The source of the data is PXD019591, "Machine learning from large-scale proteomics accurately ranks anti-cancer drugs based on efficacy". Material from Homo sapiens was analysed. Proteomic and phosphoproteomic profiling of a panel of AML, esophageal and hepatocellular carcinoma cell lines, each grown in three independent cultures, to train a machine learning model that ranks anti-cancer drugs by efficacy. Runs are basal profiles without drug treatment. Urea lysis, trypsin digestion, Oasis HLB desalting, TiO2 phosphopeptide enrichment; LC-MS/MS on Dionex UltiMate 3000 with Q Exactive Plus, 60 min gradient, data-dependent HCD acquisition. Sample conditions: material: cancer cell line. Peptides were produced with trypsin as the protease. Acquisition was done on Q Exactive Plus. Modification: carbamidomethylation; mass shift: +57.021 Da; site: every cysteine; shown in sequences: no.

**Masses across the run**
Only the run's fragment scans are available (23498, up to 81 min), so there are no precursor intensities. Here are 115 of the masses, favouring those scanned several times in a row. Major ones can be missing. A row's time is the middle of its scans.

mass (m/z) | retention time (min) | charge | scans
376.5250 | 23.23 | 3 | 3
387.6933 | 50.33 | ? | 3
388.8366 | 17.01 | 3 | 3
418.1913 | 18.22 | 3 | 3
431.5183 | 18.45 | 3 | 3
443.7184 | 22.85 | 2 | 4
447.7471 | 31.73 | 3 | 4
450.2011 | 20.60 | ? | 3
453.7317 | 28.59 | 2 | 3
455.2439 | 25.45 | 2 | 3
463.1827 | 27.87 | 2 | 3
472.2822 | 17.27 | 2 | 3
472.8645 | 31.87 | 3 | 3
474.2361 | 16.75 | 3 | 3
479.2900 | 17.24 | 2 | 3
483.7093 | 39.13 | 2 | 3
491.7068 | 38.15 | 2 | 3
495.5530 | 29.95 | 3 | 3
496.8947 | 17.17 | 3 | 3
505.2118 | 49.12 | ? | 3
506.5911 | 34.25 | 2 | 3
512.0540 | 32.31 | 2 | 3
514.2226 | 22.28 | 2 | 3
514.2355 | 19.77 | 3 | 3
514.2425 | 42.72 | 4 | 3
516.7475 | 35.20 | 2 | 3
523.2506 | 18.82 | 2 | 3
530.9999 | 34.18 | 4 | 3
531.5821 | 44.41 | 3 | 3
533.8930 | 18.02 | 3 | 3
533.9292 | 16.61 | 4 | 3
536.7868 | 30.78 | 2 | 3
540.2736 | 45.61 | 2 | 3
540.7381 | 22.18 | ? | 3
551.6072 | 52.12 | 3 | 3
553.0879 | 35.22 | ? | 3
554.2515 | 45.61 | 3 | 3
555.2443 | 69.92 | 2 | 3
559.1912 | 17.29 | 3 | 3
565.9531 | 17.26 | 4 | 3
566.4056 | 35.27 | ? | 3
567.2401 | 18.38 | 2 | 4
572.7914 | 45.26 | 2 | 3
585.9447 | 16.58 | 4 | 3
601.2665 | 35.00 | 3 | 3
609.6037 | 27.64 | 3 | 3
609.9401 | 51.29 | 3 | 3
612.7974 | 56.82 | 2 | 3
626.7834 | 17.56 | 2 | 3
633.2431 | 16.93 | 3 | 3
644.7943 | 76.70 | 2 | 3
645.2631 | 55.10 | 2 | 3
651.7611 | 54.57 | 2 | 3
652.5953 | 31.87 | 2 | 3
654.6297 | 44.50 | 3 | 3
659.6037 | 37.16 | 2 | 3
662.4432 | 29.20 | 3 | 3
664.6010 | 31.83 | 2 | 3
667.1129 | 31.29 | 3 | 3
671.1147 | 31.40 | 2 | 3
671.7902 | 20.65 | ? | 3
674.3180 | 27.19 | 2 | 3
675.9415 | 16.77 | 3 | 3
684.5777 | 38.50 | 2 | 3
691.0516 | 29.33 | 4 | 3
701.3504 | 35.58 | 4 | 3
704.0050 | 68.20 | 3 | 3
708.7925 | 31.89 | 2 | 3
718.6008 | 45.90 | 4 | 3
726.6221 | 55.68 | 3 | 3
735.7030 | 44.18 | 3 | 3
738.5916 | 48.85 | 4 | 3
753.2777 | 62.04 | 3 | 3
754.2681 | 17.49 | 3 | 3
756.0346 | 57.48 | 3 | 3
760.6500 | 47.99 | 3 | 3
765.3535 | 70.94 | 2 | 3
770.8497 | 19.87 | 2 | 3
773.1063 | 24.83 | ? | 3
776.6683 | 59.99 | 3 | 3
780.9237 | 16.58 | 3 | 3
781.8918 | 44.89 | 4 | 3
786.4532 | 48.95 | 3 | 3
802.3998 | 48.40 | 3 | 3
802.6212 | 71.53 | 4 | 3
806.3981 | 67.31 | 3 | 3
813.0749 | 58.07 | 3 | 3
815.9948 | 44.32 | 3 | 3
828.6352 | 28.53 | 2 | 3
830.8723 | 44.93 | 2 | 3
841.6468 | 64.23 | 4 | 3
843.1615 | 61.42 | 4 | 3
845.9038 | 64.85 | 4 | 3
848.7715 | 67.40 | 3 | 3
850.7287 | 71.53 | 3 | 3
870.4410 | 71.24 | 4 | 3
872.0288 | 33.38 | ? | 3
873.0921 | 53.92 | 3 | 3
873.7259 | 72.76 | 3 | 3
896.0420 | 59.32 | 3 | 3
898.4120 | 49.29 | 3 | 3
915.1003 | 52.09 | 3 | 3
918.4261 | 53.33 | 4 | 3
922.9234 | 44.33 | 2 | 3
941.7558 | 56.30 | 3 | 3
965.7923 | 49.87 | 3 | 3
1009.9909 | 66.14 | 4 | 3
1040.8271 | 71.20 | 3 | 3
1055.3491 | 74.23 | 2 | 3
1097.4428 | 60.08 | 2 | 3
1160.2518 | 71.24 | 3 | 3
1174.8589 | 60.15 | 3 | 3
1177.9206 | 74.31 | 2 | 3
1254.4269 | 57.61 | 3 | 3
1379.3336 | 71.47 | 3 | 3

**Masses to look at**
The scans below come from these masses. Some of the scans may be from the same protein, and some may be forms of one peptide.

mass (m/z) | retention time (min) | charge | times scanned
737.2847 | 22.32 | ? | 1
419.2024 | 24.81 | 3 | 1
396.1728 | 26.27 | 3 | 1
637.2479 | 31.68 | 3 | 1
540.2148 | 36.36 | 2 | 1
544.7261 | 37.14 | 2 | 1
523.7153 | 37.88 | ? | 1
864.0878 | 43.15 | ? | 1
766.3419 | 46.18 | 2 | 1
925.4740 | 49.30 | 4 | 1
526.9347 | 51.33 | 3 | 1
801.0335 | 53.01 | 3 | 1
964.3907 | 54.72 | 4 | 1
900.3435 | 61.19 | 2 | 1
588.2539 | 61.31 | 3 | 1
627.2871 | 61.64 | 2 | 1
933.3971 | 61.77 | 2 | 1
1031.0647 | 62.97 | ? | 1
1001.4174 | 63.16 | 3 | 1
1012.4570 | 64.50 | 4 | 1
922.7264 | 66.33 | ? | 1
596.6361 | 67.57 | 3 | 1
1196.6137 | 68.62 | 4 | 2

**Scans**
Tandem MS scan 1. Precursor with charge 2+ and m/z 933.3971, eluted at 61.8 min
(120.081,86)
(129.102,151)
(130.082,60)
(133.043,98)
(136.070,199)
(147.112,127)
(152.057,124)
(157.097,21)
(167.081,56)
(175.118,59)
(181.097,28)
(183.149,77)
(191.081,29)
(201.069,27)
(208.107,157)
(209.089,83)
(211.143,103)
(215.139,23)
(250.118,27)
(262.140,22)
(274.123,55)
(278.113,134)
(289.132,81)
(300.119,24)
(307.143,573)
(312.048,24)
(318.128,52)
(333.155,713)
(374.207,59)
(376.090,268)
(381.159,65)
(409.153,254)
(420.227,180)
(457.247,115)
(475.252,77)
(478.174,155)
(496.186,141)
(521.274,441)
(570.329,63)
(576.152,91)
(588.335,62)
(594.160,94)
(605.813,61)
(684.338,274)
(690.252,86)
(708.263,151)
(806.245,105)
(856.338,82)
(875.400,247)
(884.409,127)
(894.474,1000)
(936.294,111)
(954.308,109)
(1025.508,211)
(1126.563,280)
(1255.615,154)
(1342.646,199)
Sequence: QPS[Phospho]MSETMPLYTLCK 98%
Protein: RNA polymerase II subunit A C-terminal domain phosphatase (CTDP1, Q9Y5B0)
Peaks accounted for:
147.112 → y1
307.143 → y2
420.227 → y3
521.274 → y4
684.338 → y5
894.474 → y7
1025.508 → y8
1126.563 → y9
1255.615 → y10
1342.646 → y11
129.102 → y1-18
289.132 → y2-18
208.107 → b2-18
209.089 → b2-17
376.090 → b3-17
594.160 → b5-17
954.308 → b8-18
884.409 → precursor-98^2
183.149 → int PL-28
211.143 → int PL
215.139 → int TL
274.123 → int LC
300.119 → int SET-18
318.128 → int SET
374.207 → int PLY
475.252 → int PLYT
588.335 → int PLYTL
133.043 → imm(C(cam))

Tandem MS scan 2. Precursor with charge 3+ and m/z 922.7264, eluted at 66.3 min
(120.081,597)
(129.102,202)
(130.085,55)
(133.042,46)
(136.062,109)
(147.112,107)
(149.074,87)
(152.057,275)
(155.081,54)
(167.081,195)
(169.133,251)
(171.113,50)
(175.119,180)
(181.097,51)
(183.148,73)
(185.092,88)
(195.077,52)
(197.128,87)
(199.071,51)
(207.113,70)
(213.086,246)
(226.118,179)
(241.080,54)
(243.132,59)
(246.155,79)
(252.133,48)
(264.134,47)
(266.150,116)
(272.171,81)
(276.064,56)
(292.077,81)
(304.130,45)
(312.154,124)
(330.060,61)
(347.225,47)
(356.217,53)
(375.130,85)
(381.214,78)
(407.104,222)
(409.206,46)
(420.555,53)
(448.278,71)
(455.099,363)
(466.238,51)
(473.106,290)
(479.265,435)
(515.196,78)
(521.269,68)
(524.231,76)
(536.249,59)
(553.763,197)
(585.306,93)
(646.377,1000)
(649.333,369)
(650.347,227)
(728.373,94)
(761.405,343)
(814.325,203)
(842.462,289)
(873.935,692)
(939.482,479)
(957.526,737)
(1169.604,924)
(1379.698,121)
Sequence: QFDEES[Phospho]LESFSSMPDPVDPTTVTK 50%; alternatively QFDEESLES[Phospho]FSSMPDPVDPTTVTK 15%; alternatively QFDEESLESFS[Phospho]SMPDPVDPTTVTK 15%; alternatively QFDEESLESFSS[Phospho]MPDPVDPTTVTK 10%
The fragments leave the site open.
Protein: Pericentriolar material 1 protein (PCM1, Q15154)
Peaks accounted for (top candidate):
147.112 → y1
347.225 → y3
448.278 → y4
646.377 → y6
761.405 → y7
957.526 → y9
479.265 → y9^2
1169.604 → y11
585.306 → y11^2
129.102 → y1-18
130.085 → y1-17
842.462 → y8-18
312.154 → int DPV
409.206 → int PDPV
524.231 → int PDPVD
120.081 → imm(F)

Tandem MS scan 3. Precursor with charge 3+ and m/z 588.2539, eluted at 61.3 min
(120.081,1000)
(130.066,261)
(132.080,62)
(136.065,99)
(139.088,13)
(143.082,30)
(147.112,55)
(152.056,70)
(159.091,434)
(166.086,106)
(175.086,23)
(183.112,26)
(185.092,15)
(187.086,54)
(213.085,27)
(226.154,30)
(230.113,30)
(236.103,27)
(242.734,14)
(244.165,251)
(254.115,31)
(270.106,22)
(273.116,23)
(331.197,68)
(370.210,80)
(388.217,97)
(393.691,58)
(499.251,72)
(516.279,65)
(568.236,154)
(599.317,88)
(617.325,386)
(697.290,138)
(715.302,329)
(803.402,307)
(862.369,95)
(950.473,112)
Sequence: AASS[Phospho]PDGFFWTQGSPK 95%
Protein: Inactive tyrosine-protein kinase PRAG1 (PRAG1, Q86YV5)
Peaks accounted for:
147.112 → y1
244.165 → y2
331.197 → y3
388.217 → y4
516.279 → y5
617.325 → y6
803.402 → y7
950.473 → y8
143.082 → b2
230.113 → b3
226.154 → y2-18
370.210 → y4-18
499.251 → y5-17
599.317 → y6-18
393.691 → y7-17^2
568.236 → b7-98
715.302 → b8-98
862.369 → b9-98
185.092 → int SP
213.085 → int PD
270.106 → int PDG
120.081 → imm(F)
159.091 → imm(W)

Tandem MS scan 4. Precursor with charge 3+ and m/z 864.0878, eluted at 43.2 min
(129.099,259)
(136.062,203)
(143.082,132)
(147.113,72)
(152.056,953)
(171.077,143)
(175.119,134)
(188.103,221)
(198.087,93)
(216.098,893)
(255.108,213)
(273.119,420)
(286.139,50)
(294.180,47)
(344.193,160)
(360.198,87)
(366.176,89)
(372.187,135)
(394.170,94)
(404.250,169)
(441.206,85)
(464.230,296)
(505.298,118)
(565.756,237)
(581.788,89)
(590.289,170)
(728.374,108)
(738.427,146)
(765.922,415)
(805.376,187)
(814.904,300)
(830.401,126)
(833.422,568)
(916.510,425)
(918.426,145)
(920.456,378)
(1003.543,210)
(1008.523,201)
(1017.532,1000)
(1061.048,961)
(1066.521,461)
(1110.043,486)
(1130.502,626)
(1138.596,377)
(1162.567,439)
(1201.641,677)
Sequence: NTGVSPASRPS[Phospho]PGTPTSPSNLTSGLK 70%; alternatively NTGVSPASRPSPGT[Phospho]PTSPSNLTSGLK 10%; alternatively NTGVSPAS[Phospho]RPSPGTPTSPSNLTSGLK 10%
The fragments leave the site open.
Protein: Regulation of nuclear pre-mRNA domain-containing protein 2 (RPRD2, Q5VT52)
Peaks accounted for (top candidate):
147.113 → y1
404.250 → y4
505.298 → y5
916.510 → y9
1003.543 → y10
1201.641 → y12
1066.521 → y21^2
1110.043 → y22^2
216.098 → b2
273.119 → b3
372.187 → b4
1017.532 → y21-98^2
1061.048 → y22-98^2
198.087 → b2-18
255.108 → b3-18
441.206 → b5-18
188.103 → a2
344.193 → a4
286.139 → int PTS

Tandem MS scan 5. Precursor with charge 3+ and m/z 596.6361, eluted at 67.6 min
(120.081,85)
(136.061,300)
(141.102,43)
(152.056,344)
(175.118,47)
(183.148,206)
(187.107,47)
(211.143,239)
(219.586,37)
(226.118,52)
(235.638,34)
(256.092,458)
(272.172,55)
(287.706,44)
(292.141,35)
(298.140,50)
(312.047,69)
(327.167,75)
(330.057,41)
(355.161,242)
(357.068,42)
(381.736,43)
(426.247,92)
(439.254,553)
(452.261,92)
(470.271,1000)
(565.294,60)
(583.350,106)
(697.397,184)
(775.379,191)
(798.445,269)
Sequence: DAS[Phospho]VPLIDVTNLPTPR 99%
Protein: Exocyst complex component 4 (EXOC4, Q96A65)
Peaks accounted for:
175.118 → y1
272.172 → y2
470.271 → y4
235.638 → y4^2
583.350 → y5
697.397 → y6
798.445 → y7
452.261 → y4-18
256.092 → b3-98
355.161 → b4-98
565.294 → b6-98
183.148 → int PL-28
211.143 → int PL
439.254 → int PLID

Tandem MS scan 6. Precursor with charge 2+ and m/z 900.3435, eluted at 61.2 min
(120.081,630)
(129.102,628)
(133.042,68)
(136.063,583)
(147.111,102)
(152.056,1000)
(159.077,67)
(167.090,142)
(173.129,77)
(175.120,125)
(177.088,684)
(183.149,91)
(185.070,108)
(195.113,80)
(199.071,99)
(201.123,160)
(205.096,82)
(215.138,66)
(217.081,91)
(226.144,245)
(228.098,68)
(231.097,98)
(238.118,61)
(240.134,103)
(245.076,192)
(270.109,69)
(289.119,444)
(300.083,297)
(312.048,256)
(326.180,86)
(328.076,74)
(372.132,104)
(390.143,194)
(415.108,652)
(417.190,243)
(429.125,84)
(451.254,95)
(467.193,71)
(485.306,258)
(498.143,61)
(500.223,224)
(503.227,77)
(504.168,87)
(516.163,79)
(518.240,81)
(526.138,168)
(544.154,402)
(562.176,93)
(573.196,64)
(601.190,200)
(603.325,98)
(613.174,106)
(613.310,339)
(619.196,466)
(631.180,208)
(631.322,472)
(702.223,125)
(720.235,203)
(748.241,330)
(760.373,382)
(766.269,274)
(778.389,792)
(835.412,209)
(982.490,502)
Sequence: KCQTLFGFDS[Phospho]DDESA 98%
Protein: Zinc finger protein 654 (ZNF654, Q8IZM8)
Peaks accounted for:
177.088 → y2
417.190 → b3
518.240 → b4
631.322 → b5
778.389 → b6
835.412 → b7
982.490 → b8
159.077 → y2-18
720.235 → y7-98
500.223 → b4-18
613.310 → b5-18
760.373 → b6-18
603.325 → a5
372.132 → int CQT-18
390.143 → int CQT
467.193 → int FGFD
503.227 → int CQTL
120.081 → imm(F)
133.042 → imm(C(cam))

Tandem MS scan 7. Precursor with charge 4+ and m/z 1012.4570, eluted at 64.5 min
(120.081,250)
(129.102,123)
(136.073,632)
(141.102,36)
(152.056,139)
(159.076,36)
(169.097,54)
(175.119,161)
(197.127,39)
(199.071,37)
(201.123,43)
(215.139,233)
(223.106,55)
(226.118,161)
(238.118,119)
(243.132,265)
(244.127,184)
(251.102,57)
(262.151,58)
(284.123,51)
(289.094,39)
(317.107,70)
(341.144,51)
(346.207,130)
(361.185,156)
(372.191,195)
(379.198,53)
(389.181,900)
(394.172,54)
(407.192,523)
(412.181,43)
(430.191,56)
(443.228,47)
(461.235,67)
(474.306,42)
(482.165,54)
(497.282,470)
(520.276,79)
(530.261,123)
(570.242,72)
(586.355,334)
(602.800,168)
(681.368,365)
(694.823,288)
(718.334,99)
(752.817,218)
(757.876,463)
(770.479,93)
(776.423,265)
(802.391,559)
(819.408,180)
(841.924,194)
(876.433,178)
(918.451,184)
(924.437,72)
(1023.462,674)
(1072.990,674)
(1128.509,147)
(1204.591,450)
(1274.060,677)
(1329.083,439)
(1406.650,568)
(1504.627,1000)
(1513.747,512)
Sequence: ELFASALSNDLLQNCQVS[Phospho]EEDGRGEPAMESSQIVSR 90%
Protein: Pericentriolar material 1 protein (PCM1, Q15154)
Peaks accounted for:
175.119 → y1
262.151 → y2
474.306 → y4
776.423 → y7
1204.591 → y11
602.800 → y11^2
802.391 → y15^2
924.437 → y17^2
243.132 → b2
461.235 → b4
1329.083 → b23^2
1023.462 → y19-98^2
1072.990 → y20-98^2
1274.060 → y23-98^2
372.191 → b3-18
443.228 → b4-18
530.261 → b5-18
215.139 → a2
284.123 → int GEP
317.107 → int SND
430.191 → int LSND
120.081 → imm(F)

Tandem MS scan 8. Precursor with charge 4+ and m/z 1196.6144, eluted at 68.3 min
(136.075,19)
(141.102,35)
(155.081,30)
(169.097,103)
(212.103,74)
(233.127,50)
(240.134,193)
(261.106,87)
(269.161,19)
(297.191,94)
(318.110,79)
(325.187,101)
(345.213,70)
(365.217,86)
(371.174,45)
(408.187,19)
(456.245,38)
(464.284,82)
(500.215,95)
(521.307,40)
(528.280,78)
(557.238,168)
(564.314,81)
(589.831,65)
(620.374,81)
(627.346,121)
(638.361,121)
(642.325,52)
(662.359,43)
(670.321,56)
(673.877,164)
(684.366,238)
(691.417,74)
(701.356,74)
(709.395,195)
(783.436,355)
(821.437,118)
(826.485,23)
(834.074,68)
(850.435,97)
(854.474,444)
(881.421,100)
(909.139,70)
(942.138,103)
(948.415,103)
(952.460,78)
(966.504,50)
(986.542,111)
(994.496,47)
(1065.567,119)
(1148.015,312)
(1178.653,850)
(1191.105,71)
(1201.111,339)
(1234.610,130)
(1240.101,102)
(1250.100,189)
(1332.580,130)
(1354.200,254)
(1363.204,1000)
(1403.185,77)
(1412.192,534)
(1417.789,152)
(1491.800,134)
Sequence: unidentified

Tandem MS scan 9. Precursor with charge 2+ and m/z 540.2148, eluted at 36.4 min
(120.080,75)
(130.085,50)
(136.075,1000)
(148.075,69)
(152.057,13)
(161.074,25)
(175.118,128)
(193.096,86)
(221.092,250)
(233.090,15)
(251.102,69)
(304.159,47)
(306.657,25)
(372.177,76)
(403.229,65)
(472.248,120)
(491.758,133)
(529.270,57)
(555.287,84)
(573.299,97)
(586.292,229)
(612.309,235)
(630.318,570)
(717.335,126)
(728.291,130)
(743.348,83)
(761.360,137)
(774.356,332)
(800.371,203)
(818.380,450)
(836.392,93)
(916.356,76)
Sequence: YGMGTS[Phospho]VER 95%; alternatively YGMGT[Phospho]SVER 5%
The fragments leave the site open.
Protein: Pyruvate dehydrogenase E1 component subunit alpha, somatic form, mitochondrial (PDHA1, P08559)
Peaks accounted for (top candidate):
175.118 → y1
304.159 → y2
403.229 → y3
728.291 → y6
916.356 → y8
221.092 → b2
472.248 → y4-98
573.299 → y5-98
630.318 → y6-98
761.360 → y7-98
818.380 → y8-98
193.096 → a2
136.075 → imm(Y)

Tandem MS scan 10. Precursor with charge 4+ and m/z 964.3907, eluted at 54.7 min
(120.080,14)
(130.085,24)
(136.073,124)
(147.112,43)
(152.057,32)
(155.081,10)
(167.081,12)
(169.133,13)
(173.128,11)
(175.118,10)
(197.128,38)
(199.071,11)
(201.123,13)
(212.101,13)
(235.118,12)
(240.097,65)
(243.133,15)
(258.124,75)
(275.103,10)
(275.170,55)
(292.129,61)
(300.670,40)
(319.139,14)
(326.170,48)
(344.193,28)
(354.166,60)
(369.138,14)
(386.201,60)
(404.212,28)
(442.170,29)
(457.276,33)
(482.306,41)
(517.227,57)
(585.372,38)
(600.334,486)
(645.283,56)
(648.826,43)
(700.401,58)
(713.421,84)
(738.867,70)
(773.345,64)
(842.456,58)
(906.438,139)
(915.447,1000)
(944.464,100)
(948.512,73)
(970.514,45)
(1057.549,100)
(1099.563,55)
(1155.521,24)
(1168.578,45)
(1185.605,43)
Sequence: NGFPHPEPDCNPS[Phospho]EAASEESNS[Phospho]EIEQEIPVEQK 15%; alternatively NGFPHPEPDCNPS[Phospho]EAAS[Phospho]EESNSEIEQEIPVEQK 15%; alternatively NGFPHPEPDCNPS[Phospho]EAASEES[Phospho]NSEIEQEIPVEQK 15%; alternatively NGFPHPEPDCNPSEAAS[Phospho]EESNS[Phospho]EIEQEIPVEQK 15%
The fragments leave the site open.
Protein: Nucleolar RNA helicase 2 (DDX21, Q9NR30), if the peptide is right
Peaks accounted for (top candidate):
147.112 → y1
275.170 → y2
404.212 → y3
600.334 → y5
300.670 → y5^2
713.421 → y6
842.456 → y7
970.514 → y8
1099.563 → y9
319.139 → b3
130.085 → y1-17
386.201 → y3-18
326.170 → int PVE
120.080 → imm(F)

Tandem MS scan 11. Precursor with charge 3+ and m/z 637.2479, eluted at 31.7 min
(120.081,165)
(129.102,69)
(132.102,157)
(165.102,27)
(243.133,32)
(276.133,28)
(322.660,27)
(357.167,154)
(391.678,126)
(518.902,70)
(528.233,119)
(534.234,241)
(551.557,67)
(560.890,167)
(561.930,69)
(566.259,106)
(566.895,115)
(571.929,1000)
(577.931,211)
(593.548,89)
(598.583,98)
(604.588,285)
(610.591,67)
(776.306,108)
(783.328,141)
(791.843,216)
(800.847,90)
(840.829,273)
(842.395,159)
Sequence: no peptide assigned

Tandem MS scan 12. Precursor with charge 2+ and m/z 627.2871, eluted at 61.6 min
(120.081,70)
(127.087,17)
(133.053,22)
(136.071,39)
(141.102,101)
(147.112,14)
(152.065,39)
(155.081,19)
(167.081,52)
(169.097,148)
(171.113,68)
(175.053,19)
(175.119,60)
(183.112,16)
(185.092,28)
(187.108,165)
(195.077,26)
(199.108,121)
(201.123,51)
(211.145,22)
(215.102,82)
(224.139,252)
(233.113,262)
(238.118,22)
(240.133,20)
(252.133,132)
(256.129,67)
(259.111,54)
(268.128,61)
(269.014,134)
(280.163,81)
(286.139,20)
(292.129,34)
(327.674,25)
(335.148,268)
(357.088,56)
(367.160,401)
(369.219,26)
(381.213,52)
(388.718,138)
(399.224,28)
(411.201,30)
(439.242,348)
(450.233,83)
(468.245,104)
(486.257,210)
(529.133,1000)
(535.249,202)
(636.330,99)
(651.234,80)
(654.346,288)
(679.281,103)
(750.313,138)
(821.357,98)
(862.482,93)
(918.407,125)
Sequence: TPSLSPASS[Phospho]LDV 50%; alternatively TPSLSPAS[Phospho]SLDV 45%
The fragments leave the site open.
Protein: Echinoderm microtubule-associated protein-like 3 (EML3, Q32P44)
Peaks accounted for (top candidate):
233.113 → y2
199.108 → b2
286.139 → b3
399.224 → b4
486.257 → b5
654.346 → b7
215.102 → y2-18
750.313 → y7-18
268.128 → b3-18
381.213 → b4-18
468.245 → b5-18
636.330 → b7-18
171.113 → a2
238.118 → int SPA-18
256.129 → int SPA
651.234 → int PASS[Phospho]LD

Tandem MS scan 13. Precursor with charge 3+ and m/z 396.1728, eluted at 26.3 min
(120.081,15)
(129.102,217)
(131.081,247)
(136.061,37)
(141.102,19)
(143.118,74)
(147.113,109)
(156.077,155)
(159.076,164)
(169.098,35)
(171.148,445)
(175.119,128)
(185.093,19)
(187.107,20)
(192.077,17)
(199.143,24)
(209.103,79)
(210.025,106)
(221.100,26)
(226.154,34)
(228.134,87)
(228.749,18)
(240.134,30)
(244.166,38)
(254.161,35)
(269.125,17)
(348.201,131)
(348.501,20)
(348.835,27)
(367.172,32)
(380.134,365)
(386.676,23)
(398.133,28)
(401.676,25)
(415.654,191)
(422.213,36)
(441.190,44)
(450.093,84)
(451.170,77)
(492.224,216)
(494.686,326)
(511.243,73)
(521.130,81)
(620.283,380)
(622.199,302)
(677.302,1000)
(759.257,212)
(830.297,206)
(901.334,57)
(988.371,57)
Sequence: NLSLHT[Phospho]S[Phospho]VR 95%
Protein: Scavenger receptor class A member 3 (SCARA3, Q6AZY7)
Peaks accounted for:
175.119 → y1
441.190 → y3
221.100 → y3^2
622.199 → y4
759.257 → y5
380.134 → y5^2
228.134 → b2

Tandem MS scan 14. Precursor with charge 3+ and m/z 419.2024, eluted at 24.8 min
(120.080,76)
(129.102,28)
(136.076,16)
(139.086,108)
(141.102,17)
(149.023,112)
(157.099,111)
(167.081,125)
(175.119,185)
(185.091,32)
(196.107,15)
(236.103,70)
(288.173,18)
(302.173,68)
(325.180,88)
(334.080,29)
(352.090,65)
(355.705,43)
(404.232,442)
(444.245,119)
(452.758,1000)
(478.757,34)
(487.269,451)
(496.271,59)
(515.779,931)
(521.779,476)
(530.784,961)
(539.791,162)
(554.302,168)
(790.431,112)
Sequence: PSS[Phospho]PPRGPGPAR 95%
Protein: Probable fibrosin-1 (FBRS, Q9HAH7)
Peaks accounted for:
175.119 → y1
554.302 → y6
355.705 → y7^2
404.232 → y8^2
452.758 → y9^2
302.173 → y9^3
185.091 → b2
352.090 → b3
790.431 → y8-17
444.245 → y9-17^2
487.269 → y10-98^2
530.784 → y11-98^2
167.081 → b2-18
334.080 → b3-18
157.099 → a2

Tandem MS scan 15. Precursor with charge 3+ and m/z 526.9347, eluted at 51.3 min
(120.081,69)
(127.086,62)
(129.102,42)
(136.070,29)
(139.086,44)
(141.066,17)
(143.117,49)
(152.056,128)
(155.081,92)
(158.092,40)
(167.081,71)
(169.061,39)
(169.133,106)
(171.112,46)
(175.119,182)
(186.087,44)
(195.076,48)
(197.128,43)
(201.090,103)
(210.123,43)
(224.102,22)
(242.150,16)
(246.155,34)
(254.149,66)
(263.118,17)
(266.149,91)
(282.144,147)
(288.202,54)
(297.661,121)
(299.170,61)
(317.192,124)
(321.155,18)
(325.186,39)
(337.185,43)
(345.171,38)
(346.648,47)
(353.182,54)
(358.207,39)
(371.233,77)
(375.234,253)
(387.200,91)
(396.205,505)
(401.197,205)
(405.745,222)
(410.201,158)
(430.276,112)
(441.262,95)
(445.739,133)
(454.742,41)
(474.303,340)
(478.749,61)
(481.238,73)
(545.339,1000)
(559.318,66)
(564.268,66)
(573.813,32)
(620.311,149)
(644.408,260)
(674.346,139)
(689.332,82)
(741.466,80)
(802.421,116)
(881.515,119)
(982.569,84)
Sequence: QGLAETAS[Phospho]PVAVSLR 99%
Protein: Pericentriolar material 1 protein (PCM1, Q15154)
Peaks accounted for:
175.119 → y1
288.202 → y2
375.234 → y3
474.303 → y4
545.339 → y5
644.408 → y6
741.466 → y7
371.233 → y7^2
186.087 → b2
299.170 → b3
358.207 → y3-17
405.745 → y8-98^2
881.515 → y9-98
441.262 → y9-98^2
982.569 → y10-98
169.061 → b2-17
282.144 → b3-17
353.182 → b4-17
481.238 → b5-18
158.092 → a2
143.117 → int GL-28
169.133 → int PV-28
171.112 → int GL
197.128 → int PV
242.150 → int GLA

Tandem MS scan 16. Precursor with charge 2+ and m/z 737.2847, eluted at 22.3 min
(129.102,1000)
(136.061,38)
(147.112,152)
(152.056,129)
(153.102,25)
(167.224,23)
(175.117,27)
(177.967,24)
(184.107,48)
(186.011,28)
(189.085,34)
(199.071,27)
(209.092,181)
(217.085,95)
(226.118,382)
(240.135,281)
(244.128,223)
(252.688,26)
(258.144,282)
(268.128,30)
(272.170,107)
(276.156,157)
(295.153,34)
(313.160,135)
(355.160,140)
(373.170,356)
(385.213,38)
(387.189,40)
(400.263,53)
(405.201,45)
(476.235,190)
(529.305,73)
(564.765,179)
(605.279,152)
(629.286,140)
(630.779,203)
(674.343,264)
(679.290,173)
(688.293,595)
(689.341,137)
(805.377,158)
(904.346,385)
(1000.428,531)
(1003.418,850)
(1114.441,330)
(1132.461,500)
Sequence: DKEVS[Phospho]DDEAEEK 99%
Protein: Heat shock protein HSP 90-alpha (HSP90AA1, P07900)
Peaks accounted for:
147.112 → y1
276.156 → y2
405.201 → y3
476.235 → y4
605.279 → y5
244.128 → b2
373.170 → b3
129.102 → y1-18
258.144 → y2-18
387.189 → y3-18
904.346 → y8-98
1003.418 → y9-98
1132.461 → y10-98
630.779 → y11-98^2
226.118 → b2-18
355.160 → b3-18
688.293 → precursor-98^2

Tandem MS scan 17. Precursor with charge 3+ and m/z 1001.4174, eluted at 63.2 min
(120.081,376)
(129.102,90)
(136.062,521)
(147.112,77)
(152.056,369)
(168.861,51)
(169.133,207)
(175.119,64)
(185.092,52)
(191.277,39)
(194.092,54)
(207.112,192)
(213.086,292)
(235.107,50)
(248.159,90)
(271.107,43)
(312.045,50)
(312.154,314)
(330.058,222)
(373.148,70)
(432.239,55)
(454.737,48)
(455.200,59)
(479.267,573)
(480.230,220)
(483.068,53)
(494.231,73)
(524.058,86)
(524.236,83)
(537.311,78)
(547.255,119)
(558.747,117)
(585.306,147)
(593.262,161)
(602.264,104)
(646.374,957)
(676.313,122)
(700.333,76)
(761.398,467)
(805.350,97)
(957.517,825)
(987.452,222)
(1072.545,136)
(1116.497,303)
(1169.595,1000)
Sequence: RQFDEES[Phospho]LESFS[Phospho]SMPDPVDPTTVTK 50%; alternatively RQFDEES[Phospho]LESFSS[Phospho]MPDPVDPTTVTK 35%; alternatively RQFDEES[Phospho]LES[Phospho]FSSMPDPVDPTTVTK 10%
The fragments leave the site open.
Protein: Pericentriolar material 1 protein (PCM1, Q15154)
Peaks accounted for (top candidate):
147.112 → y1
248.159 → y2
646.374 → y6
761.398 → y7
957.517 → y9
479.267 → y9^2
1072.545 → y10
1169.595 → y11
585.306 → y11^2
432.239 → b3
547.255 → b4
676.313 → b5
805.350 → b6
129.102 → y1-18
987.452 → b8-98
494.231 → b8-98^2
1116.497 → b9-98
558.747 → b9-98^2
602.264 → b10-98^2
185.092 → int PD-28
207.112 → int SF-28
213.086 → int PD
235.107 → int SF
312.154 → int DPV
524.236 → int PDPVD
120.081 → imm(F)

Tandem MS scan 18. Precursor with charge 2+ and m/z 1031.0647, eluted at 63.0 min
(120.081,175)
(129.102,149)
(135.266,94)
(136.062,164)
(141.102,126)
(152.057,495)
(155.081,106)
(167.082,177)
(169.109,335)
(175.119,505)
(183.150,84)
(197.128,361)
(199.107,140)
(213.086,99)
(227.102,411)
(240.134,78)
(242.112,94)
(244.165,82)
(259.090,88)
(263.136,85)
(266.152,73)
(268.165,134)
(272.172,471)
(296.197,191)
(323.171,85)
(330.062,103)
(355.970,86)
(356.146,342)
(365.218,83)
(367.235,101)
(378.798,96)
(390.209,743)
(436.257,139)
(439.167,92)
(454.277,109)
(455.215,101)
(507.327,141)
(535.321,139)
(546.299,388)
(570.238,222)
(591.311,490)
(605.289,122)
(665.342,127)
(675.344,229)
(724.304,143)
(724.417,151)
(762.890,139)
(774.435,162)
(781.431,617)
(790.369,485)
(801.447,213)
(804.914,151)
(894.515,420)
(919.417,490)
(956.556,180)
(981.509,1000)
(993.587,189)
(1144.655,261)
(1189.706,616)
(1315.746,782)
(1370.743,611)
Sequence: APAPVVLGS[Phospho]PVVLGPPVGQAR 99%
Protein: Zinc finger protein 574 (ZNF574, Q6ZN55)
Peaks accounted for:
175.119 → y1
724.417 → y7
781.431 → y8
894.515 → y9
993.587 → y10
1189.706 → y12
240.134 → b3
436.257 → b5
535.321 → b6
1315.746 → y14-98
141.102 → a2
507.327 → a6
266.152 → int PAP
268.165 → int APV
296.197 → int PVV
365.218 → int PAPV
367.235 → int APVV

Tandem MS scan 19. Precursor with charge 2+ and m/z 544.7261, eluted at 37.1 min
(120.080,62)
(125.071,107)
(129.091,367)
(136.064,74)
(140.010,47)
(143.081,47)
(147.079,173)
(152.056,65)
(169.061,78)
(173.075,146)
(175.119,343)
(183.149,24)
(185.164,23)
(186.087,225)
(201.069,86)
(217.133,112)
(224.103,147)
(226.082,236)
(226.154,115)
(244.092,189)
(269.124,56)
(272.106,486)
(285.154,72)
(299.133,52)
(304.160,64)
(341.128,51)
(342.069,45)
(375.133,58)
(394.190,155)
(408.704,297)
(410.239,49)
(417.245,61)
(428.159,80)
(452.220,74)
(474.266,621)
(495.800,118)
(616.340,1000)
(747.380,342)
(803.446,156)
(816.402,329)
Sequence: SSS[Phospho]MAAGLER 95%
Protein: BAR/IMD domain-containing adapter protein 2 (BAIAP2, Q9UQB8)
Peaks accounted for:
175.119 → y1
304.160 → y2
417.245 → y3
474.266 → y4
616.340 → y6
747.380 → y7
342.069 → b3
816.402 → y8-98
408.704 → y8-98^2
452.220 → y9-98^2
244.092 → b3-98
375.133 → b4-98
143.081 → int AA

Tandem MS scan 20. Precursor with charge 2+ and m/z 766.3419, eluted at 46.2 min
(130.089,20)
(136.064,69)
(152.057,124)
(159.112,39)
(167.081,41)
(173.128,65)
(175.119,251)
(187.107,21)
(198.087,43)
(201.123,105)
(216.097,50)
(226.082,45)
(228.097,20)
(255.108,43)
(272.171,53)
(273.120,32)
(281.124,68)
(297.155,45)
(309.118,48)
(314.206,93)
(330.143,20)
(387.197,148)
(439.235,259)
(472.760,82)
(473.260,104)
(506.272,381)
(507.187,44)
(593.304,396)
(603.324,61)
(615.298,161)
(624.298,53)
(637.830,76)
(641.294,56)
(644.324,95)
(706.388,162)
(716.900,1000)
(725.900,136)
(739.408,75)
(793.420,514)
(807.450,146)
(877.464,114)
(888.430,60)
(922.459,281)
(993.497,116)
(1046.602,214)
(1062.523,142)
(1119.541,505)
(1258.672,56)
Sequence: VSQGS[Phospho]AESLSPSFR 99%
Protein: Inactive tyrosine-protein kinase PRAG1 (PRAG1, Q86YV5)
Peaks accounted for:
175.119 → y1
506.272 → y4
593.304 → y5
706.388 → y6
793.420 → y7
922.459 → y8
993.497 → y9
187.107 → b2
1062.523 → y10-98
1119.541 → y11-98
624.298 → y12-98^2
297.155 → b3-18
641.294 → b7-98
159.112 → a2
173.128 → int SL-28
198.087 → int SQ-18
201.123 → int SL
216.097 → int SQ
255.108 → int SQG-18
273.120 → int SQG

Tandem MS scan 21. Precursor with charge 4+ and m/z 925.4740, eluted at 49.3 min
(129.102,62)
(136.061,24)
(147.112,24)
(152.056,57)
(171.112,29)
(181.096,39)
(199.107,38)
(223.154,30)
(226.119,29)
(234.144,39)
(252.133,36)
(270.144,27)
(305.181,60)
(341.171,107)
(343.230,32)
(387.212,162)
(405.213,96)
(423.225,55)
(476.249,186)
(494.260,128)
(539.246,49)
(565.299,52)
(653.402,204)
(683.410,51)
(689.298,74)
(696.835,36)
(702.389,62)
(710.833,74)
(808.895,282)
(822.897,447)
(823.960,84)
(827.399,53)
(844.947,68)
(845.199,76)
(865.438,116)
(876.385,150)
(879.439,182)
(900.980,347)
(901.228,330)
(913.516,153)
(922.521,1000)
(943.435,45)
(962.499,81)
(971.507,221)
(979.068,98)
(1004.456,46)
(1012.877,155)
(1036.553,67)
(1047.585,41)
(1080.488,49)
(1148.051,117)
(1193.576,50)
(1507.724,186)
Sequence: [Gln->pyro-Glu]-QLPTAAPDKTEVTGDHIPTPQDLPQRKPS[Phospho]LVASK 90%
Protein: cAMP-regulated phosphoprotein 19 (ARPP19, P56211)
Peaks accounted for:
147.112 → y1
234.144 → y2
305.181 → y3
702.389 → y12^2
971.507 → y17^2
423.225 → b4
494.260 → b5
565.299 → b6
1507.724 → b15
822.897 → b16^2
879.439 → b17^2
129.102 → y1-18
683.410 → y7-98
1047.585 → y9-18
653.402 → y12-98^2
922.521 → y17-98^2
962.499 → y17-18^2
979.068 → y18-98^2
405.213 → b4-18
476.249 → b5-18
900.980 → precursor-98^4
171.112 → int VA
181.096 → int PT-18
199.107 → int PT
226.119 → int PQ
252.133 → int PTA-18
270.144 → int PTA
539.246 → int PTPQD
901.228 → precursor-98^4+i

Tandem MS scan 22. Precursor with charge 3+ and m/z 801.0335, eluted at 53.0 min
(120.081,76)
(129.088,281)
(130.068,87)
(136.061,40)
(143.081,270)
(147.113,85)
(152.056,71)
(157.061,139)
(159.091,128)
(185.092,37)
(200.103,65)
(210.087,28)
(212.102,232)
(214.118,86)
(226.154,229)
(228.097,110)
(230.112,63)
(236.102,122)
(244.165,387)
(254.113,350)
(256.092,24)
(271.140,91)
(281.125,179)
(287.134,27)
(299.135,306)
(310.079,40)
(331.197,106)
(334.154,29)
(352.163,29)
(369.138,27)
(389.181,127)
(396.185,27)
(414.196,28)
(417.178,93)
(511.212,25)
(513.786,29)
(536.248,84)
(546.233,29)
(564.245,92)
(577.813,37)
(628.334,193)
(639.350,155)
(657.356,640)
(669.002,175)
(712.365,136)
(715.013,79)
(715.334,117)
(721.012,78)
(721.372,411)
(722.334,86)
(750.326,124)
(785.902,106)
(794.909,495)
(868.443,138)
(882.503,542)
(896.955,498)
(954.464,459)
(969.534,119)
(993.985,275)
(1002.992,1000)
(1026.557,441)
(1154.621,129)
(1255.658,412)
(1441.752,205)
Relative to scan 3, this peptide measures about 638.34 Da heavier. Shared peaks include scan 3's b2, b3, y1, y2 and y3. Moved by the same mass: that scan's y4 to 1026.557 (y11 here), y5 to 1154.621 (y12 here), y6 to 1255.658 (y13 here), y7 to 1441.752 (y14 here).
Sequence: AASS[Phospho]PDGFFWTQGSPKPGTASPK 60%; alternatively AAS[Phospho]SPDGFFWTQGSPKPGTASPK 35%
The fragments leave the site open.
Protein: Inactive tyrosine-protein kinase PRAG1 (PRAG1, Q86YV5)
Peaks accounted for (top candidate):
147.113 → y1
244.165 → y2
331.197 → y3
657.356 → y7
882.503 → y9
969.534 → y10
1026.557 → y11
513.786 → y11^2
1154.621 → y12
577.813 → y12^2
1255.658 → y13
628.334 → y13^2
1441.752 → y14
721.372 → y14^2
794.909 → y15^2
868.443 → y16^2
896.955 → y17^2
954.464 → y18^2
1002.992 → y19^2
143.081 → b2
230.112 → b3
226.154 → y2-18
639.350 → y7-18
712.365 → y14-18^2
785.902 → y15-18^2
993.985 → y19-18^2
212.102 → b3-18
299.135 → b4-98
396.185 → b5-98
511.212 → b6-98
185.092 → int SP
287.134 → int TQG
334.154 → int FW
352.163 → int GFF
414.196 → int PGTAS
417.178 → int PDGF
564.245 → int PDGFF
750.326 → int PDGFFW
120.081 → imm(F)
159.091 → imm(W)

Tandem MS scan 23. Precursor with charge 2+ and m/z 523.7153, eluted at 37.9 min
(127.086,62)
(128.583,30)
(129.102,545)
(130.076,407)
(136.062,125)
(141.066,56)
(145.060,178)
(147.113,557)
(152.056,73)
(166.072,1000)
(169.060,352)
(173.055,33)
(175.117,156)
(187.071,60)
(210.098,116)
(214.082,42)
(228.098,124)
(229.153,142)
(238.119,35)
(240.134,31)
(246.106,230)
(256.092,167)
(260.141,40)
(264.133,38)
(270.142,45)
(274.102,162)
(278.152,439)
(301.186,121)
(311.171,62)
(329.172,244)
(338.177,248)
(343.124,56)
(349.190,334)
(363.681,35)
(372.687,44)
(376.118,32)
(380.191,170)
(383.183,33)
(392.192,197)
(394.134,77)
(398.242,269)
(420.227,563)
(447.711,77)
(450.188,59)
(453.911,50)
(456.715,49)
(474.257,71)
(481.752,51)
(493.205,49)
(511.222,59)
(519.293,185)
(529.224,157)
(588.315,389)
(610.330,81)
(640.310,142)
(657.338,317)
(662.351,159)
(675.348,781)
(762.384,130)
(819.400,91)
Sequence: [Acetyl]-SGSSS[Phospho]VAAMK 98%
Protein: Guanine nucleotide-binding protein G(I)/G(S)/G(O) subunit gamma-5 (GNG5, P63218)
Peaks accounted for:
147.113 → y1
278.152 → y2
349.190 → y3
420.227 → y4
519.293 → y5
187.071 → b2
274.102 → b3
129.102 → y1-18
260.141 → y2-18
588.315 → y6-98
675.348 → y7-98
338.177 → y7-98^2
762.384 → y8-98
819.400 → y9-98
450.188 → y9-18^2
169.060 → b2-18
256.092 → b3-18
343.124 → b4-18
529.224 → b6-98
246.106 → a3
145.060 → int GS

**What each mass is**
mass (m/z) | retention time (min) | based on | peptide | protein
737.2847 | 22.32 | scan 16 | DKEVS[Phospho]DDEAEEK | HSP90AA1
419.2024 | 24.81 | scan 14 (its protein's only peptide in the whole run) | PSS[Phospho]PPRGPGPAR | FBRS (rests on one peptide)
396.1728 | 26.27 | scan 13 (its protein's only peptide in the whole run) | NLSLHT[Phospho]S[Phospho]VR | SCARA3 (rests on one peptide)
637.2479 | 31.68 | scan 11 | not assigned | -
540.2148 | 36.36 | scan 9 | YGMGTS[Phospho]VER (site uncertain) | PDHA1
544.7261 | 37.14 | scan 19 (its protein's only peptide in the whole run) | SSS[Phospho]MAAGLER | BAIAP2 (rests on one peptide)
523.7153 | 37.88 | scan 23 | [Acetyl]-SGSSS[Phospho]VAAMK | GNG5
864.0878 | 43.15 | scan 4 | NTGVSPASRPS[Phospho]PGTPTSPSNLTSGLK (site uncertain) | RPRD2
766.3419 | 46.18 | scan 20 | VSQGS[Phospho]AESLSPSFR | PRAG1
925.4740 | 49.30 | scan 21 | [Gln->pyro-Glu]-QLPTAAPDKTEVTGDHIPTPQDLPQRKPS[Phospho]LVASK | ARPP19
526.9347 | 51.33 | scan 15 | QGLAETAS[Phospho]PVAVSLR | PCM1
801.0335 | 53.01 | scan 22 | AASS[Phospho]PDGFFWTQGSPKPGTASPK (site uncertain) | PRAG1
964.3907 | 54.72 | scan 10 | NGFPHPEPDCNPS[Phospho]EAASEESNS[Phospho]EIEQEIPVEQK (only a guess) | DDX21, if the peptide is right
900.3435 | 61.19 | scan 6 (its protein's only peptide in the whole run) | KCQTLFGFDS[Phospho]DDESA | ZNF654 (rests on one peptide)
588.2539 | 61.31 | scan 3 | AASS[Phospho]PDGFFWTQGSPK | PRAG1
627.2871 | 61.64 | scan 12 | TPSLSPASS[Phospho]LDV (site uncertain) | EML3
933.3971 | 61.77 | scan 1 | QPS[Phospho]MSETMPLYTLCK | CTDP1
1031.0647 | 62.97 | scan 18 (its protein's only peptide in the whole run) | APAPVVLGS[Phospho]PVVLGPPVGQAR | ZNF574 (rests on one peptide)
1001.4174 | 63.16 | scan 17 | RQFDEES[Phospho]LESFS[Phospho]SMPDPVDPTTVTK (site uncertain) | PCM1
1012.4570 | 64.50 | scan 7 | ELFASALSNDLLQNCQVS[Phospho]EEDGRGEPAMESSQIVSR | PCM1
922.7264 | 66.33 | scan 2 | QFDEES[Phospho]LESFSSMPDPVDPTTVTK (site uncertain) | PCM1
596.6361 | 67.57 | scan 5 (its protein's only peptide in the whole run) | DAS[Phospho]VPLIDVTNLPTPR | EXOC4 (rests on one peptide)
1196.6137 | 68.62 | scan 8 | not assigned | -

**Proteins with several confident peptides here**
- Scans 2, 7, 15 and 17: 4 peptides of Pericentriolar material 1 protein (PCM1, Q15154). These scans cover residues 173-208, 854-868 and 1251-1275 of its 2024 residues.
- Scans 3, 20 and 22: 3 peptides of Inactive tyrosine-protein kinase PRAG1 (PRAG1, Q86YV5). These scans cover residues 736-749 and 824-846 of its 1406 residues.